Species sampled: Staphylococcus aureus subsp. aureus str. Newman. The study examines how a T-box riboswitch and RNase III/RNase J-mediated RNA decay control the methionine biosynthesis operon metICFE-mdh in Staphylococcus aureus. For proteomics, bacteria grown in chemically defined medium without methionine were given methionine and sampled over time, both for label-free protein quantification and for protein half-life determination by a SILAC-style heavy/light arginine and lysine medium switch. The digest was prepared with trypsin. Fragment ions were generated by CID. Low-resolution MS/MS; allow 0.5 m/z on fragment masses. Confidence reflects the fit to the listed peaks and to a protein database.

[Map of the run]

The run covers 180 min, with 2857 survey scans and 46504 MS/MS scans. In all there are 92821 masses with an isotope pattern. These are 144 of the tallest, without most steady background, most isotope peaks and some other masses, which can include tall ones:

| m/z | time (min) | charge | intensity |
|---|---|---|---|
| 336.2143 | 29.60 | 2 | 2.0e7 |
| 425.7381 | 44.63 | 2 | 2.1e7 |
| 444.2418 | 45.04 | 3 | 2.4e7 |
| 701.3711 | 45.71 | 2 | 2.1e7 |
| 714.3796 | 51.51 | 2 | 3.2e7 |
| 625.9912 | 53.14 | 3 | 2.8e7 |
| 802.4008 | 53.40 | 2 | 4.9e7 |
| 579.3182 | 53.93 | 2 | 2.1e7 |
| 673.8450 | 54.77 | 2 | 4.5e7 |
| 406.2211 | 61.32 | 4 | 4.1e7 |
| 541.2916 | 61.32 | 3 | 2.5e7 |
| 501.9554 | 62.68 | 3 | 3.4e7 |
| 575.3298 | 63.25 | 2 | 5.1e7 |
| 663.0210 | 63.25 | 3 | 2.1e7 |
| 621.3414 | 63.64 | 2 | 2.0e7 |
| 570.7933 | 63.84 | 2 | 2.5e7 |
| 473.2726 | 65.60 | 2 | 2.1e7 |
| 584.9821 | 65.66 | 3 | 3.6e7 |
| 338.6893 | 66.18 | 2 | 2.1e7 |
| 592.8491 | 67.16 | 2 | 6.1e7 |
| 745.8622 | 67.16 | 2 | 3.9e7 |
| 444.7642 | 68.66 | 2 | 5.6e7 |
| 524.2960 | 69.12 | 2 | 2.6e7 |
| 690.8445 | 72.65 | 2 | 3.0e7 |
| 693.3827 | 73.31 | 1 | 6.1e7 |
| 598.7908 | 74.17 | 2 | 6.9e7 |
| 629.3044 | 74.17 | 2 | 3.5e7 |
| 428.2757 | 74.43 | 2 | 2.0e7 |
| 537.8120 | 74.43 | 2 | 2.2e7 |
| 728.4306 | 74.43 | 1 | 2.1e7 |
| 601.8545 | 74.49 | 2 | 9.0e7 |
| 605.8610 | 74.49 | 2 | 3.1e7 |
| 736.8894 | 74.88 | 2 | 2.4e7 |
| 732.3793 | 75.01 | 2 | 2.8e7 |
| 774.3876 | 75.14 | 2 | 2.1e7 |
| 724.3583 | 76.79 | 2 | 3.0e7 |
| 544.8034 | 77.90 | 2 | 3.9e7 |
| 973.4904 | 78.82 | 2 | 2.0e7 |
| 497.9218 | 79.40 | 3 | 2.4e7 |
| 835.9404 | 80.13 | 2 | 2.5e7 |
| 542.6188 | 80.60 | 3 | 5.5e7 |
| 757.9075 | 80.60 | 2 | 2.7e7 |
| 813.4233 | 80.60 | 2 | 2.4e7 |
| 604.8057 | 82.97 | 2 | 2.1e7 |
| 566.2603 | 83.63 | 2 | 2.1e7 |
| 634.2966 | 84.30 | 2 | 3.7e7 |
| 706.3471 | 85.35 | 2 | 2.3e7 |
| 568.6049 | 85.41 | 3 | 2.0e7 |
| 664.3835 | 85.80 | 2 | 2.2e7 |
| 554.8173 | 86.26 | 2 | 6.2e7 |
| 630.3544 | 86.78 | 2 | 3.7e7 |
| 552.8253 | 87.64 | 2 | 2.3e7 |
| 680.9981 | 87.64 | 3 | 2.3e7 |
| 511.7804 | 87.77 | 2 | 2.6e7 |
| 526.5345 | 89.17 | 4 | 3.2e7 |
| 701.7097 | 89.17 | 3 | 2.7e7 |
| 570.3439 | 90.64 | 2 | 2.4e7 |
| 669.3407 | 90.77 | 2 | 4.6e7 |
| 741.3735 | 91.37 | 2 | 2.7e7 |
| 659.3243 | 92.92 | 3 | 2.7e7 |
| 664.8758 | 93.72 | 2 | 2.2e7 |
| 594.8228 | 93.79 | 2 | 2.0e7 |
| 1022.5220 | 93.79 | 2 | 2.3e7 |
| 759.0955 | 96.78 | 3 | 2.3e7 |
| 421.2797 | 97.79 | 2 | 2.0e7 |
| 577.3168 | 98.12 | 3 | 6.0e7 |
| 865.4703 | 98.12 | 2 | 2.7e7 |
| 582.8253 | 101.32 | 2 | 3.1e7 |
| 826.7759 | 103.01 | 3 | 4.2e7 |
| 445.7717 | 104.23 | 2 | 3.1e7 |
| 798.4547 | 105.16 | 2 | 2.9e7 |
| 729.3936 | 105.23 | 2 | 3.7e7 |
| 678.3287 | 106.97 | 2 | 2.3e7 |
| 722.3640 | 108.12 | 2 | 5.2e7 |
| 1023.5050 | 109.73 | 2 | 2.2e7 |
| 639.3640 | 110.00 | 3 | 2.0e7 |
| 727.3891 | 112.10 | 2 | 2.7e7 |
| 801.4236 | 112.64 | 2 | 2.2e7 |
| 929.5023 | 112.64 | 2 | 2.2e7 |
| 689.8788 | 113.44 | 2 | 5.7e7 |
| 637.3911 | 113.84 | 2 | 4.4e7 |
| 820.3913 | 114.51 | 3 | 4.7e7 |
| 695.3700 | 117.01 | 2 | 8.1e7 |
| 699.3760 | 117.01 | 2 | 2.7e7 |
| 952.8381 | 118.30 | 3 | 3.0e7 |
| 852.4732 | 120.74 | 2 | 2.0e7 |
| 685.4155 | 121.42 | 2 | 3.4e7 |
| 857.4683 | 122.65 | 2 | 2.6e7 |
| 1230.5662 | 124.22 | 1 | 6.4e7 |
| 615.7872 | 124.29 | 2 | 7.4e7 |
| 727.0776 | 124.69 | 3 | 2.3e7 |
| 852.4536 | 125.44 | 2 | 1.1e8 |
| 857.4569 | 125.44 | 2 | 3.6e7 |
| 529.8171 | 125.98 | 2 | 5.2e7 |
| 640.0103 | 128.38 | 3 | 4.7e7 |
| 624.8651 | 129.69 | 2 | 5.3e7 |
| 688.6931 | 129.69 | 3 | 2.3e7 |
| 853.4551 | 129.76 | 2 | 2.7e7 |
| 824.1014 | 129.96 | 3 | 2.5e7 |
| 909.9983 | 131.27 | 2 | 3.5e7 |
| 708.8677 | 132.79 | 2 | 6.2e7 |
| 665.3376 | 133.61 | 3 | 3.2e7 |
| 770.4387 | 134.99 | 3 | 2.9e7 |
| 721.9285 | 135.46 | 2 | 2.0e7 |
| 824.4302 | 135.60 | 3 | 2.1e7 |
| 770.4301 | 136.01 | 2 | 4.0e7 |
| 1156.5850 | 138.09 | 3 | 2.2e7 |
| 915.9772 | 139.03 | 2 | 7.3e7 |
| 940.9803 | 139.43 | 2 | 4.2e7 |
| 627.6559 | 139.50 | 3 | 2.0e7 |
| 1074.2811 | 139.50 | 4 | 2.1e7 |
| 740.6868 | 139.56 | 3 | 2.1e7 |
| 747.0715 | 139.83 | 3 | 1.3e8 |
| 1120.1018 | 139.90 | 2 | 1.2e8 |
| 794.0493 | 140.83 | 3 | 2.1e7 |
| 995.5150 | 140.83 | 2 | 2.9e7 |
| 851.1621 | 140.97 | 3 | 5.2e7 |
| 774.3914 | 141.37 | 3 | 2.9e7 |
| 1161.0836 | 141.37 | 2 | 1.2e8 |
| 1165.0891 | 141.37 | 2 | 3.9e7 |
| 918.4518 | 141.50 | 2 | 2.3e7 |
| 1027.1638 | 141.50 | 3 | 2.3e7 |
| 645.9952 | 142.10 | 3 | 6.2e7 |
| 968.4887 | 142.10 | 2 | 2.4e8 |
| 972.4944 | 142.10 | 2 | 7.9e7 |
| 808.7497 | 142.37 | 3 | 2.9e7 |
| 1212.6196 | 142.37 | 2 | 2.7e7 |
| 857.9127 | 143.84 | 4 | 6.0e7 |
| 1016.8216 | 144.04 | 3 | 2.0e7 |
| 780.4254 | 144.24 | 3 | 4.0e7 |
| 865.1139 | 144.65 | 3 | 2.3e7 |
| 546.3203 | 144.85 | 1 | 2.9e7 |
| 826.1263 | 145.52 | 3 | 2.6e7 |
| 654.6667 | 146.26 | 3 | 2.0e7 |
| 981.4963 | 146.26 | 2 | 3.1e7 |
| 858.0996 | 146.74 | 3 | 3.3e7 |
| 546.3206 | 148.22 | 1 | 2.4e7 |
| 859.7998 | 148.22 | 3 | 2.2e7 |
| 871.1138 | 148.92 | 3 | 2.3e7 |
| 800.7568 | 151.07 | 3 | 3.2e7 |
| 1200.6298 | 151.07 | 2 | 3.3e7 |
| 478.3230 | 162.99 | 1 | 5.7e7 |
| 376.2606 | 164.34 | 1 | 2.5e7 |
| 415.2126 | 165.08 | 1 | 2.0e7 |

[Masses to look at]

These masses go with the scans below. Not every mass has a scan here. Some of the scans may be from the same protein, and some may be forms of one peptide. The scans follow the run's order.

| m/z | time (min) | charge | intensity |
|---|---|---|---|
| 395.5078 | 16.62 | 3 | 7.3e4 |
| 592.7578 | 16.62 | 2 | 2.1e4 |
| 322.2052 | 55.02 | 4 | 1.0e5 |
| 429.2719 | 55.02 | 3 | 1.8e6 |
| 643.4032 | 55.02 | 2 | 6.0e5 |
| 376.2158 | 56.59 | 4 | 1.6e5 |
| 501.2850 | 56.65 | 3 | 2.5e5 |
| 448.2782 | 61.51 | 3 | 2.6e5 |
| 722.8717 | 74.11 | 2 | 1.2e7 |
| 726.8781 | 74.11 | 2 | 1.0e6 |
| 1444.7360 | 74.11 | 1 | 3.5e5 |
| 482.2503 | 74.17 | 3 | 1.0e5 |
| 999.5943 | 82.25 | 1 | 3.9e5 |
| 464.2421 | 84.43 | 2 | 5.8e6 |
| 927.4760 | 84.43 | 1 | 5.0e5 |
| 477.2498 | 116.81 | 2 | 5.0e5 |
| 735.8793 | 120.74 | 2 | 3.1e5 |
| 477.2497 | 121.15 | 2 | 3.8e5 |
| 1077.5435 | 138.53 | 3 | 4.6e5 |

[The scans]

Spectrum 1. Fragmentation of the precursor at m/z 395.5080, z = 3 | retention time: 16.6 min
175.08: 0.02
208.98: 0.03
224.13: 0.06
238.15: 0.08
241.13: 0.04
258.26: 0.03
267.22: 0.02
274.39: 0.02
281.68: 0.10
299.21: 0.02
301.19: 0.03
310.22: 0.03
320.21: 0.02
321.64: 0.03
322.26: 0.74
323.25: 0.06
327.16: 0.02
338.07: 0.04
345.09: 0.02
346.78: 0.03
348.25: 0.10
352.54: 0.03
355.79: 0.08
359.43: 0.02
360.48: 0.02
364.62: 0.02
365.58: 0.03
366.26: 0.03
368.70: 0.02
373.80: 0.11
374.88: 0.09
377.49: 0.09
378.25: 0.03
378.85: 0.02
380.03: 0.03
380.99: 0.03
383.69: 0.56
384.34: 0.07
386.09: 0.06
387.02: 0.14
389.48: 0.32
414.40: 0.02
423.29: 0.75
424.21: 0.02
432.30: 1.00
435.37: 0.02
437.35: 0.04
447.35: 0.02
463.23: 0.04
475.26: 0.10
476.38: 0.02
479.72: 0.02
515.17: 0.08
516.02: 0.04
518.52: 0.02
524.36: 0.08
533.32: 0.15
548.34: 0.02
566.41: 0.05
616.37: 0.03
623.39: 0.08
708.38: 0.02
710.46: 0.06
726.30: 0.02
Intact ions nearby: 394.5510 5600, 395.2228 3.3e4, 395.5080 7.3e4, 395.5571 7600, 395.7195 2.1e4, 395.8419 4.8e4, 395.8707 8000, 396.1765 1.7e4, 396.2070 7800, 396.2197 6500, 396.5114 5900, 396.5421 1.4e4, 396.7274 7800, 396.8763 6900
Likeliest peptide: HAEHSGEDFR (very high, 99%)
Protein: Glycine--tRNA ligase (glyQS, A6QHA8)
Explained peaks: 281.68 = b5^2+; 322.26 = y2; 355.79 = y6^2+; 389.48 = precursor-18^3+; 423.29 = b8-18^2+; 432.30 = b8^2+; 437.35 = y3; 475.26 = b4; 476.38 = b4 M+1; 524.36 = y9^2+; 566.41 = y4; 623.39 = y5; 710.46 = y6

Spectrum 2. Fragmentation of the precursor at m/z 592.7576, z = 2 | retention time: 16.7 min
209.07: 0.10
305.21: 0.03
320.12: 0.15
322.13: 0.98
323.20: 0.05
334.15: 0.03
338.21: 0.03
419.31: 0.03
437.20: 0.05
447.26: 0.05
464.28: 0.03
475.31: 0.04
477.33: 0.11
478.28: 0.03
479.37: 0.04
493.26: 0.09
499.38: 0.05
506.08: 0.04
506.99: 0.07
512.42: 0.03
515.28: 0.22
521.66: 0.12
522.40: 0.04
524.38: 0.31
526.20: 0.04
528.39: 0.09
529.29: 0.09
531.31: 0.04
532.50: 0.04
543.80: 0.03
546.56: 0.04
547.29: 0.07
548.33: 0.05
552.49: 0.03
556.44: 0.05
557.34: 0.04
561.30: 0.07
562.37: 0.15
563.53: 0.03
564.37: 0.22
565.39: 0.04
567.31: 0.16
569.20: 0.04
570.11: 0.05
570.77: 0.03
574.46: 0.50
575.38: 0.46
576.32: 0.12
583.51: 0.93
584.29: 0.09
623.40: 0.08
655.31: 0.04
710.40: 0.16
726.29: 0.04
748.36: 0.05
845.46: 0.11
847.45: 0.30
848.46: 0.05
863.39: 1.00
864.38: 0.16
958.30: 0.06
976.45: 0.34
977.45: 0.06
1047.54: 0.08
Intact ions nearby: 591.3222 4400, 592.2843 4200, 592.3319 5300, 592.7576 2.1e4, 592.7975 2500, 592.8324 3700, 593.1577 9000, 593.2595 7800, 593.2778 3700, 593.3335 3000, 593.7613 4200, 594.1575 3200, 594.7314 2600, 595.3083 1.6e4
The same neutral mass as scan 1, at another charge and at about the same time. Recurring here: that scan's b4, y2, y3, y5, y6 and y9^2+.
Likeliest peptide: HAEHSGEDFR (very high, 99%)
Protein: Glycine--tRNA ligase (glyQS, A6QHA8)
Explained peaks: 209.07 = b2; 305.21 = y2-17; 320.12 = b3-18; 322.13 = y2; 338.21 = b3; 419.31 = y3-18; 437.20 = y3; 447.26 = a4; 475.31 = b4; 515.28 = y9-18^2+; 524.38 = y9^2+; 562.37 = b5; 563.53 = b5 M+1; 583.51 = precursor-18^2+; 623.40 = y5; 710.40 = y6; 748.36 = b7; 845.46 = b8-18; 847.45 = y7; 848.46 = y7 M+1; 863.39 = b8; 864.38 = b8 M+1; 976.45 = y8; 977.45 = y8 M+1; 1047.54 = y9

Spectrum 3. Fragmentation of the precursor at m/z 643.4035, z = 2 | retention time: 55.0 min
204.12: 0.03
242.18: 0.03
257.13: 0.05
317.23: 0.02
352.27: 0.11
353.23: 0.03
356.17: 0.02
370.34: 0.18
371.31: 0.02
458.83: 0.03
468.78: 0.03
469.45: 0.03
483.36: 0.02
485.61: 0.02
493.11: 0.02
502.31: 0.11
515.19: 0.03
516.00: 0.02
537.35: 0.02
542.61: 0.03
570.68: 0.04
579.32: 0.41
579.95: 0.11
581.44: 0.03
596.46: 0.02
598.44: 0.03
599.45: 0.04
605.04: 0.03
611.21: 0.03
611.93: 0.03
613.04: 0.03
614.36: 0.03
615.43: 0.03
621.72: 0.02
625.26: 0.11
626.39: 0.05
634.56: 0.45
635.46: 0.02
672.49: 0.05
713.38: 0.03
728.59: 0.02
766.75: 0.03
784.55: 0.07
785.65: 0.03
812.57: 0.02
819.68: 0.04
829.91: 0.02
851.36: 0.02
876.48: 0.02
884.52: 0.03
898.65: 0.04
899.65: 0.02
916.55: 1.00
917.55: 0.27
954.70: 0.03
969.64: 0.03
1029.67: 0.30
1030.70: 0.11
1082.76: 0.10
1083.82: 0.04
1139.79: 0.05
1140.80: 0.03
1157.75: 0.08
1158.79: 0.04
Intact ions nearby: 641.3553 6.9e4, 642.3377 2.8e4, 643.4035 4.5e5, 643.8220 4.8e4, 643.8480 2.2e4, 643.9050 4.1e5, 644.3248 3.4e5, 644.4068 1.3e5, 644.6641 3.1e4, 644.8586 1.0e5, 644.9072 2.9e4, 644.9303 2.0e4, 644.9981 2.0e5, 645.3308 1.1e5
Likeliest peptide: KKLPFGIGQIGK (very high, 99%)
Protein: Glycine--tRNA ligase (glyQS, A6QHA8)
Explained peaks: 204.12 = y2; 257.13 = b2; 317.23 = y3; 352.27 = b3-18; 370.34 = b3; 371.31 = b3 M+1; 458.83 = y9^2+; 502.31 = y5; 579.32 = y11^2+; 596.46 = b5-18; 598.44 = y6-17; 614.36 = b5; 615.43 = y6; 634.56 = precursor-18^2+; 672.49 = y7; 784.55 = b7; 785.65 = b7 M+1; 916.55 = y9; 917.55 = y9 M+1; 969.64 = b9; 1029.67 = y10; 1030.70 = y10 M+1; 1082.76 = b10; 1083.82 = b10 M+1; 1139.79 = b11; 1157.75 = y11; 1158.79 = y11 M+1

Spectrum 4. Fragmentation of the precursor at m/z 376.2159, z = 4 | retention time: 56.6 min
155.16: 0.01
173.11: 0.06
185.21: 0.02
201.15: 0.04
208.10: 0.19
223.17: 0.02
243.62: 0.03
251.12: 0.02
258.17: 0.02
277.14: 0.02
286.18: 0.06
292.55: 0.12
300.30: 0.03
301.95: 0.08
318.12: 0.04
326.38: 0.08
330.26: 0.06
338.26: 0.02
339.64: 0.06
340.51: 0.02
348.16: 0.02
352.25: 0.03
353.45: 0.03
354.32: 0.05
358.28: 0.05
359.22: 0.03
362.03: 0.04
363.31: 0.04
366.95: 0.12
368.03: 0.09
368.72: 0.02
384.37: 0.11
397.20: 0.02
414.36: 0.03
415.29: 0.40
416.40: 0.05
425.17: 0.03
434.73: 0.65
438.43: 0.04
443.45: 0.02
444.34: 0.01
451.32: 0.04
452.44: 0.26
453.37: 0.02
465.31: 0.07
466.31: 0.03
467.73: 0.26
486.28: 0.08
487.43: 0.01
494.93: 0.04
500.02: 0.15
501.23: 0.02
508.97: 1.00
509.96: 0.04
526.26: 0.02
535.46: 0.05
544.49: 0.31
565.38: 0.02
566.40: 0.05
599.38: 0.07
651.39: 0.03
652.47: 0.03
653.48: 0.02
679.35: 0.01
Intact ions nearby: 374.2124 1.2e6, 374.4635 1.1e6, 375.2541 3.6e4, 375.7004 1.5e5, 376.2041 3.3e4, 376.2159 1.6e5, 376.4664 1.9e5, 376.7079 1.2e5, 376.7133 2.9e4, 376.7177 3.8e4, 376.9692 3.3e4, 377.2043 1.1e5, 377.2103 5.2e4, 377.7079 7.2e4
Likeliest peptide: TVLHFHPALAPYK(+8) (very high, 99%)
Protein: Glycine--tRNA ligase (glyQS, A6QHA8)
Explained peaks: 173.11 = a2; 201.15 = b2; 208.10 = y3^2+; 286.18 = a3; 301.95 = b8^3+; 318.12 = y2; 384.37 = y7^2+; 415.29 = y3; 416.40 = y3 M+1; 434.73 = y11^3+; 451.32 = b4; 452.44 = b8^2+; 467.73 = y12^3+; 486.28 = y4; 487.43 = y4 M+1; 500.02 = b9-18^2+; 508.97 = b9^2+; 544.49 = b10^2+; 599.38 = y5; 651.39 = y11^2+

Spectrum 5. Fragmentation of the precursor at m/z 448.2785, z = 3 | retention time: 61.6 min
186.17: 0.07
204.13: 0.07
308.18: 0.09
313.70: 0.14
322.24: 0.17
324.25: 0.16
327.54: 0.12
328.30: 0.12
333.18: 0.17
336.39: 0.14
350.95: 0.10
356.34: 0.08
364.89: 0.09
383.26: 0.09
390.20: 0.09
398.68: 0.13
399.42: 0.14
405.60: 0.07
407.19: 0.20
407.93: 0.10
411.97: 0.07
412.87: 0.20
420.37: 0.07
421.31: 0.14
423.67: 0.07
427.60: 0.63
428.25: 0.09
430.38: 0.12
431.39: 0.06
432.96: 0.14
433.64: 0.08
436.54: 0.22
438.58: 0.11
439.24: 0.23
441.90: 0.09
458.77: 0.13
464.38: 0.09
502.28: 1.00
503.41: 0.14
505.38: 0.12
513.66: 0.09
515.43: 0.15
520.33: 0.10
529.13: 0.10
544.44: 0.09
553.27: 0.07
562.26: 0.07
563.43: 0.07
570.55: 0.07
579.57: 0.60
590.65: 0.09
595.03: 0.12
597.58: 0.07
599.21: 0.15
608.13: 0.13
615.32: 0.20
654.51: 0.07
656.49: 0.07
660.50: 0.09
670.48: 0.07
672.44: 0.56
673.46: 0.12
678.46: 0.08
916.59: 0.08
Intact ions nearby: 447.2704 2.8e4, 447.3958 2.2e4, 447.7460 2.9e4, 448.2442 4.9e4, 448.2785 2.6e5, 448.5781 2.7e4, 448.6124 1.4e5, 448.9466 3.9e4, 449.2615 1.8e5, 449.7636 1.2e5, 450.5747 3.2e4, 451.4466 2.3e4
Compared with scan 3, the neutral mass is about 57.02 Da heavier. Shared peaks include that scan's y2, y5, y6, y7, y9, y9^2+ and y11^2+. Moved by the same mass: scan 3's b3 to 427.60.
Likeliest peptide: (cam)-KKLPFGIGQIGK (moderate, 65%); alternatively K(cam)KLPFGIGQIGK (very low, 15%); alternatively KK(cam)LPFGIGQIGK (very low, 5%)
The doubt is over which residue is modified.
Protein: Glycine--tRNA ligase (glyQS, A6QHA8)
Explained peaks (first sequence): 204.13 = y2; 308.18 = y6^2+; 336.39 = b5^2+; 364.89 = b6^2+; 421.31 = b7^2+; 427.60 = b3; 428.25 = y4-17; 458.77 = y9^2+; 502.28 = y5; 503.41 = y5 M+1; 515.43 = y10^2+; 579.57 = y11^2+; 599.21 = b11^2+; 615.32 = y6; 672.44 = y7; 673.46 = y7 M+1; 916.59 = y9

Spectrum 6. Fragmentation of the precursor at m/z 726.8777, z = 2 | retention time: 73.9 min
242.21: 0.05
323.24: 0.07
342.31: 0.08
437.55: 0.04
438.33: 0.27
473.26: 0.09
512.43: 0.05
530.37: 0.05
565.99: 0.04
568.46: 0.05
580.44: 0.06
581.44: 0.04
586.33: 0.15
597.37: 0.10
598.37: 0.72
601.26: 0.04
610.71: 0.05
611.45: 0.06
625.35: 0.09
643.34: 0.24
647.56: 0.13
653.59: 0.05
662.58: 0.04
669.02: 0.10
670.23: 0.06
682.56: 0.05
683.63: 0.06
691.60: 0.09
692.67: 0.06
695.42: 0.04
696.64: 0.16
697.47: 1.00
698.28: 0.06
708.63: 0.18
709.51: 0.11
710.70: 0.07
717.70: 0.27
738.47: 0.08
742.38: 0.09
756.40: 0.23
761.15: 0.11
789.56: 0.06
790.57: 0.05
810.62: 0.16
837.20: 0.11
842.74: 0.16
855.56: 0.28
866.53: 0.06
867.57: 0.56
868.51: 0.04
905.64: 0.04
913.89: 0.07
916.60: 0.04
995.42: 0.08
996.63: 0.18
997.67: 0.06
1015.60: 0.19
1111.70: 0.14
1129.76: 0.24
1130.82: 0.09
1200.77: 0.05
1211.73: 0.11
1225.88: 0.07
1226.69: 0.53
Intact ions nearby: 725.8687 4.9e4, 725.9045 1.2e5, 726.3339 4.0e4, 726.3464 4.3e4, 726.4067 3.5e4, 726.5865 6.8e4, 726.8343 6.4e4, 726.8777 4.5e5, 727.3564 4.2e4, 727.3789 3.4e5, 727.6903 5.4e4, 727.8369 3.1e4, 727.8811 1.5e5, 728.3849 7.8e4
Likeliest peptide: IIDDEGIVC(cam)PVSK(+8) (very high, 99%)
Protein: Glycine--tRNA ligase (glyQS, A6QHA8)
Explained peaks: 242.21 = y2; 323.24 = y3-18; 342.31 = b3; 438.33 = y4; 568.46 = b5-18; 580.44 = y5-18; 586.33 = b5; 598.37 = y5; 625.35 = b6-18; 643.34 = b6; 697.47 = y6; 698.28 = y6 M+1; 738.47 = b7-18; 756.40 = b7; 810.62 = y7; 855.56 = b8; 867.57 = y8; 868.51 = y8 M+1; 996.63 = y9; 1015.60 = b9; 1111.70 = y10; 1211.73 = b11; 1226.69 = y11

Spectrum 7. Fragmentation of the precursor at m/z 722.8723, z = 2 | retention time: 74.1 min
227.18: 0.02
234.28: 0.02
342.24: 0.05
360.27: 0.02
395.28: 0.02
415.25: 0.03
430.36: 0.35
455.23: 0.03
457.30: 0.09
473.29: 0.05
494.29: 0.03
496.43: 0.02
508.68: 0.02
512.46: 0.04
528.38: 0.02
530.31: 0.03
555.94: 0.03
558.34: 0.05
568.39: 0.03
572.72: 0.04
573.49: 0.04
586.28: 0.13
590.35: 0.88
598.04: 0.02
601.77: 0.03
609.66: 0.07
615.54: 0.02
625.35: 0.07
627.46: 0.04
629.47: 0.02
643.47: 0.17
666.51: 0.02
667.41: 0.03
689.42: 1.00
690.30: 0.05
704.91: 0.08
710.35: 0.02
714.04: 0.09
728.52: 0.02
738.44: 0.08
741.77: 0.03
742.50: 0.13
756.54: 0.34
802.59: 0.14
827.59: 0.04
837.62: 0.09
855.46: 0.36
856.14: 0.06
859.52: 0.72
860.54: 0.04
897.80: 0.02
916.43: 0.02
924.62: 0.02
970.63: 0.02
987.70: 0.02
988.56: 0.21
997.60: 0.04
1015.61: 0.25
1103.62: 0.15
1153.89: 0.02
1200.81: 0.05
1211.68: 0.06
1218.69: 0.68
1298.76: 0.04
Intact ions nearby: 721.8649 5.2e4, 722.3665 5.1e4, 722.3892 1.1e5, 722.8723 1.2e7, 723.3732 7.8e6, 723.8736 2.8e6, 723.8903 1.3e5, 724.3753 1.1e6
Compared with scan 6, the neutral mass is about 8.01 Da lighter. The peaks in common include scan 6's b3, b5, b6, b7, b8, b9 and b11. Shifted by that mass: scan 6's y2 to 234.28, y4 to 430.36, y5 to 590.35, y6 to 689.42, y7 to 802.59.
Likeliest peptide: IIDDEGIVC(cam)PVSK (very high, 99%)
Protein: Glycine--tRNA ligase (glyQS, A6QHA8)
Explained peaks: 227.18 = b2; 234.28 = y2; 342.24 = b3; 430.36 = y4; 457.30 = b4; 558.34 = a5; 568.39 = b5-18; 586.28 = b5; 590.35 = y5; 625.35 = b6-18; 643.47 = b6; 666.51 = y12^2+; 689.42 = y6; 690.30 = y6 M+1; 714.04 = precursor-18^2+; 728.52 = a7; 738.44 = b7-18; 756.54 = b7; 802.59 = y7; 827.59 = a8; 837.62 = b8-18; 855.46 = b8; 859.52 = y8; 860.54 = y8 M+1; 970.63 = y9-18; 988.56 = y9; 997.60 = b9-18; 1015.61 = b9; 1103.62 = y10; 1211.68 = b11; 1218.69 = y11; 1298.76 = b12

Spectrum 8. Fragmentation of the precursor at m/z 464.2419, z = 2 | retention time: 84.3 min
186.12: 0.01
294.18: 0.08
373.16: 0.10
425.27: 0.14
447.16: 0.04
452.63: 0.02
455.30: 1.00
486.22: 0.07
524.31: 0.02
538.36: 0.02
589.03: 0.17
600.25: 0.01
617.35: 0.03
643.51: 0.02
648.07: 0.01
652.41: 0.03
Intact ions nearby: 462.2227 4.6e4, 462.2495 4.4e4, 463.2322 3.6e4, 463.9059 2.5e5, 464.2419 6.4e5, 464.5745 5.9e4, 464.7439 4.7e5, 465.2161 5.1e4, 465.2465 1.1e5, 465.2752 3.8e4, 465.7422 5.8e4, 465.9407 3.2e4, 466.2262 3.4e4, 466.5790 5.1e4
Likeliest peptide: QFNLMFK (very high, 99%)
Protein: Glycine--tRNA ligase (glyQS, A6QHA8)
Explained peaks: 294.18 = y2; 373.16 = b3-17; 425.27 = y3; 455.30 = precursor-18^2+; 486.22 = b4-17; 538.36 = y4; 617.35 = b5-17; 652.41 = y5

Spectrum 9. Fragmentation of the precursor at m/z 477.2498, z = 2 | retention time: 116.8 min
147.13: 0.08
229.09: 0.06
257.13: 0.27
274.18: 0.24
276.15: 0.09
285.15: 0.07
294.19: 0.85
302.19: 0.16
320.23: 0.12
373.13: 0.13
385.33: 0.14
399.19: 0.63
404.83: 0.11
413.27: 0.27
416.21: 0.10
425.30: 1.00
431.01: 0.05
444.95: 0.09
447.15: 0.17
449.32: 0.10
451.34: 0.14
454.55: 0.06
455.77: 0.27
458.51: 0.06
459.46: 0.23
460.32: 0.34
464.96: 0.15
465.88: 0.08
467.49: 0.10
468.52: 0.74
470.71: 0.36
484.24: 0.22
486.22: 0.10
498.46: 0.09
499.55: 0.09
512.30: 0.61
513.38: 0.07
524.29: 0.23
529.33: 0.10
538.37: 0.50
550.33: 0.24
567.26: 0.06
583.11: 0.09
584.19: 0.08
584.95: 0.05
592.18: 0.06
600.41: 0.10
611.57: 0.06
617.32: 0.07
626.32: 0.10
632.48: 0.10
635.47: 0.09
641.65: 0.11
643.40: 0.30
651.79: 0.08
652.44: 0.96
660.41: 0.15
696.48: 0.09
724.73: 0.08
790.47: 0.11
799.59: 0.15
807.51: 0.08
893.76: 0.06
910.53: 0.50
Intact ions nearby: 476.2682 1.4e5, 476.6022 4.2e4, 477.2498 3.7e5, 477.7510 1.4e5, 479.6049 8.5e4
Relative to scan 8, the neutral mass is about 26.02 Da heavier. Shared peaks include that scan's y2, y3, y4 and y5.
Likeliest peptide: (+26)-QFNLMFK (moderate, 80%)
Protein: Glycine--tRNA ligase (glyQS, A6QHA8), if the peptide is right
Explained peaks: 147.13 = y1; 274.18 = a2; 276.15 = y2-18; 285.15 = b2-17; 294.19 = y2; 302.19 = b2; 399.19 = b3-17; 416.21 = b3; 425.30 = y3; 468.52 = precursor-18^2+; 512.30 = b4-17; 513.38 = b4-17 M+1; 529.33 = b4; 538.37 = y4; 643.40 = b5-17; 652.44 = y5; 660.41 = b5; 790.47 = b6-17; 799.59 = y6; 807.51 = b6

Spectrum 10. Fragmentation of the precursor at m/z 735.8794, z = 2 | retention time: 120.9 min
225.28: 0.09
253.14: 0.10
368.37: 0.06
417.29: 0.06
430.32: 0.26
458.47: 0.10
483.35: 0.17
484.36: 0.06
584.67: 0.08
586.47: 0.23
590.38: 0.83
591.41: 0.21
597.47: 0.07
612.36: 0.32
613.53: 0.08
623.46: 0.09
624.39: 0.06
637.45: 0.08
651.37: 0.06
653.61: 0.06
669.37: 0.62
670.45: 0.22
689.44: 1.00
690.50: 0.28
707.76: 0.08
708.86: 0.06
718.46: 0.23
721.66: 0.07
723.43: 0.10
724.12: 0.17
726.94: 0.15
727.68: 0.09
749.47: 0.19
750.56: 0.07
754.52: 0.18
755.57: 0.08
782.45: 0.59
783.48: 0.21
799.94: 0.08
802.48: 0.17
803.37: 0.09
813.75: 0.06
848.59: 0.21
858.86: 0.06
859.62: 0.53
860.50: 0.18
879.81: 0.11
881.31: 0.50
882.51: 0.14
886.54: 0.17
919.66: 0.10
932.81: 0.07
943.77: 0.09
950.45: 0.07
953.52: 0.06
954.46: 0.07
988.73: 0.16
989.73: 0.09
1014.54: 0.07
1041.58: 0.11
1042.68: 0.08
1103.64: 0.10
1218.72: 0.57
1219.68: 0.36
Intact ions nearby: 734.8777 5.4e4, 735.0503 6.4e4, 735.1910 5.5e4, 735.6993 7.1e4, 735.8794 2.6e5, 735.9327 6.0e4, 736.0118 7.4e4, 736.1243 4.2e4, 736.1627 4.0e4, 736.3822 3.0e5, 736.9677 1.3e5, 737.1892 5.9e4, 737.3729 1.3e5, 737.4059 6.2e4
Relative to scan 7, the neutral mass is about 26.01 Da heavier. Recurring here: scan 7's y4, y5, y6, y7, y8, y10 and y11. Shifted by that mass: scan 7's b2 to 253.14, b3 to 368.37, b4 to 483.35, b5 to 612.36, b6 to 669.37.
Likeliest peptide: (+26)-IIDDEGIVC(cam)PVSK (high, 90%)
Protein: Glycine--tRNA ligase (glyQS, A6QHA8)
Explained peaks: 225.28 = a2; 253.14 = b2; 368.37 = b3; 430.32 = y4; 483.35 = b4; 484.36 = b4 M+1; 590.38 = y5; 591.41 = y5 M+1; 612.36 = b5; 613.53 = b5 M+1; 651.37 = b6-18; 669.37 = b6; 670.45 = b6 M+1; 689.44 = y6; 690.50 = y6 M+1; 726.94 = precursor-18^2+; 782.45 = b7; 783.48 = b7 M+1; 802.48 = y7; 803.37 = y7 M+1; 859.62 = y8; 860.50 = y8 M+1; 1041.58 = b9; 1042.68 = b9 M+1; 1103.64 = y10; 1218.72 = y11; 1219.68 = y11 M+1

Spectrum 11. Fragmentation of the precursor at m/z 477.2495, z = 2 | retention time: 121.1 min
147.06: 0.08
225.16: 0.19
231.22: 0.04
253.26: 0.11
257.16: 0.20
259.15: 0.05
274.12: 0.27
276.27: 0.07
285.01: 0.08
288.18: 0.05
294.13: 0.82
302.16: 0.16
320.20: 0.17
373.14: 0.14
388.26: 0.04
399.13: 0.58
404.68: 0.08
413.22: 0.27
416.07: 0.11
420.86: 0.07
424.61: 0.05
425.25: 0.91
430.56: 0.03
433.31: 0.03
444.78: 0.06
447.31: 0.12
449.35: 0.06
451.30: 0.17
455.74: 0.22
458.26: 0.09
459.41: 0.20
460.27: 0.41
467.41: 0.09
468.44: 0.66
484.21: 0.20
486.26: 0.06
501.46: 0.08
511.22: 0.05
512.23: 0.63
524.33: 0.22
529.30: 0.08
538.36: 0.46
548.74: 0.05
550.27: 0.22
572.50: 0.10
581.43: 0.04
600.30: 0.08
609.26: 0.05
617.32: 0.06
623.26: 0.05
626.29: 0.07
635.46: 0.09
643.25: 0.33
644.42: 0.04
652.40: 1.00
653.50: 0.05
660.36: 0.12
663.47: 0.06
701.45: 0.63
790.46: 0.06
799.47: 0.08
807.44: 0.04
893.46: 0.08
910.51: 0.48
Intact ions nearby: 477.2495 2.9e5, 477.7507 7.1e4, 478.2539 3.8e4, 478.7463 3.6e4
Compared with scan 8, the neutral mass is about 26.02 Da heavier. The peaks in common include that scan's y2, y3, y4 and y5.
Likeliest peptide: (+26)-QFNLMFK (moderate, 75%)
Protein: Glycine--tRNA ligase (glyQS, A6QHA8), if the peptide is right
Explained peaks: 147.06 = y1; 274.12 = a2; 276.27 = y2-18; 285.01 = b2-17; 294.13 = y2; 302.16 = b2; 388.26 = a3; 399.13 = b3-17; 425.25 = y3; 468.44 = precursor-18^2+; 511.22 = b4-18; 512.23 = b4-17; 529.30 = b4; 538.36 = y4; 652.40 = y5; 653.50 = y5 M+1; 660.36 = b5; 790.46 = b6-17; 799.47 = y6; 807.44 = b6

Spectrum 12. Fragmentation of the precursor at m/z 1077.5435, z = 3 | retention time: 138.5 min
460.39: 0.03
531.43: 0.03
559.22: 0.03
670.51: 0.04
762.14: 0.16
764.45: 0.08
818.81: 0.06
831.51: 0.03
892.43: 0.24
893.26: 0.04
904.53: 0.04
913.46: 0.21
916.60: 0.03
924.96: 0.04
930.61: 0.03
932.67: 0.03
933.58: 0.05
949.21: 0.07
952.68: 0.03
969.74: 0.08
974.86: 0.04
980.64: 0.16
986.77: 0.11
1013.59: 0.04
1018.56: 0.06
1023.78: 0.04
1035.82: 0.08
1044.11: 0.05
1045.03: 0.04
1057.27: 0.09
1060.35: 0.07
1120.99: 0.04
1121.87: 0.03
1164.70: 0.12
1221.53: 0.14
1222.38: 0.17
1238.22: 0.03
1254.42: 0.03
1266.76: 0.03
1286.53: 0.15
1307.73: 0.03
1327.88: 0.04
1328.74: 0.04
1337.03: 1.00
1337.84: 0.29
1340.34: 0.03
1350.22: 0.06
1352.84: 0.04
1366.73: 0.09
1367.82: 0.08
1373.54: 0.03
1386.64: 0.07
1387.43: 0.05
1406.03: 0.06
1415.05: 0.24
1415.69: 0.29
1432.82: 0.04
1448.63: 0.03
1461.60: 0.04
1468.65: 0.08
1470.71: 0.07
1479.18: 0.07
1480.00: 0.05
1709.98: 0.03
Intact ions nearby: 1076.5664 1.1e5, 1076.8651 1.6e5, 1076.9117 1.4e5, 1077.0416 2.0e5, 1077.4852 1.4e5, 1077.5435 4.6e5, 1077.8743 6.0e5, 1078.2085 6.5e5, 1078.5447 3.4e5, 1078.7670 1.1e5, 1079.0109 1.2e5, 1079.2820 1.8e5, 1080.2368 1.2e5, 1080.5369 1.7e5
Likeliest peptide: (+26)-TFQGVTEDSTNEIFLRPETAQGIFVNYK (high, 85%)
Protein: Glycine--tRNA ligase (glyQS, A6QHA8)
Explained peaks: 460.39 = b4; 559.22 = b5; 670.51 = y5; 762.14 = y13^2+; 892.43 = y15^2+; 904.53 = b8; 1221.53 = y21^2+; 1286.53 = y22^2+; 1337.03 = y23^2+; 1366.73 = y12; 1367.82 = y12 M+1; 1415.05 = y25^2+; 1448.63 = b13

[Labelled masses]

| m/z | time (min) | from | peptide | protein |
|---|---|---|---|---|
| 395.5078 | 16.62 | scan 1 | HAEHSGEDFR | glyQS |
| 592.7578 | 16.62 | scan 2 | HAEHSGEDFR | glyQS |
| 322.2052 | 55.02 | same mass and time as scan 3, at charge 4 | KKLPFGIGQIGK | glyQS |
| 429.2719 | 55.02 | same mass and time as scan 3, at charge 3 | KKLPFGIGQIGK | glyQS |
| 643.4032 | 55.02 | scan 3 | KKLPFGIGQIGK | glyQS |
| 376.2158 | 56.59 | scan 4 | TVLHFHPALAPYK(+8) | glyQS |
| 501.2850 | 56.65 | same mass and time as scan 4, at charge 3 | TVLHFHPALAPYK(+8) | glyQS |
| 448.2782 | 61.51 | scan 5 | (cam)-KKLPFGIGQIGK (site uncertain) | glyQS |
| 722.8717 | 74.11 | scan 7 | IIDDEGIVC(cam)PVSK | glyQS |
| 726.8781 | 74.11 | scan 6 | IIDDEGIVC(cam)PVSK(+8) | glyQS |
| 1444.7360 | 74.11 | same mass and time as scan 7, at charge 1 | IIDDEGIVC(cam)PVSK | glyQS |
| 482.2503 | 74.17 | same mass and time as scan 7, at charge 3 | IIDDEGIVC(cam)PVSK | glyQS |
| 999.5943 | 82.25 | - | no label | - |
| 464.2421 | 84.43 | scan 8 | QFNLMFK | glyQS |
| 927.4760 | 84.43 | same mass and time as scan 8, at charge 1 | QFNLMFK | glyQS |
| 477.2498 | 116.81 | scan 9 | (+26)-QFNLMFK (uncertain) | glyQS, if the peptide is right |
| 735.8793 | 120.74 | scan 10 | (+26)-IIDDEGIVC(cam)PVSK | glyQS |
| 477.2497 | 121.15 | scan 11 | (+26)-QFNLMFK (uncertain) | glyQS, if the peptide is right |
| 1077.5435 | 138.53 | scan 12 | (+26)-TFQGVTEDSTNEIFLRPETAQGIFVNYK | glyQS |

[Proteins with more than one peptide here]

- Scans 1, 2, 3, 4, 5, 6, 7, 8, 10 and 12: 6 peptides of Glycine--tRNA ligase (glyQS, A6QHA8). These scans cover residues 129-141, 150-184, 192-203, 305-314 and 360-372 of its 463 residues. Scans 9 and 11 may belong here too.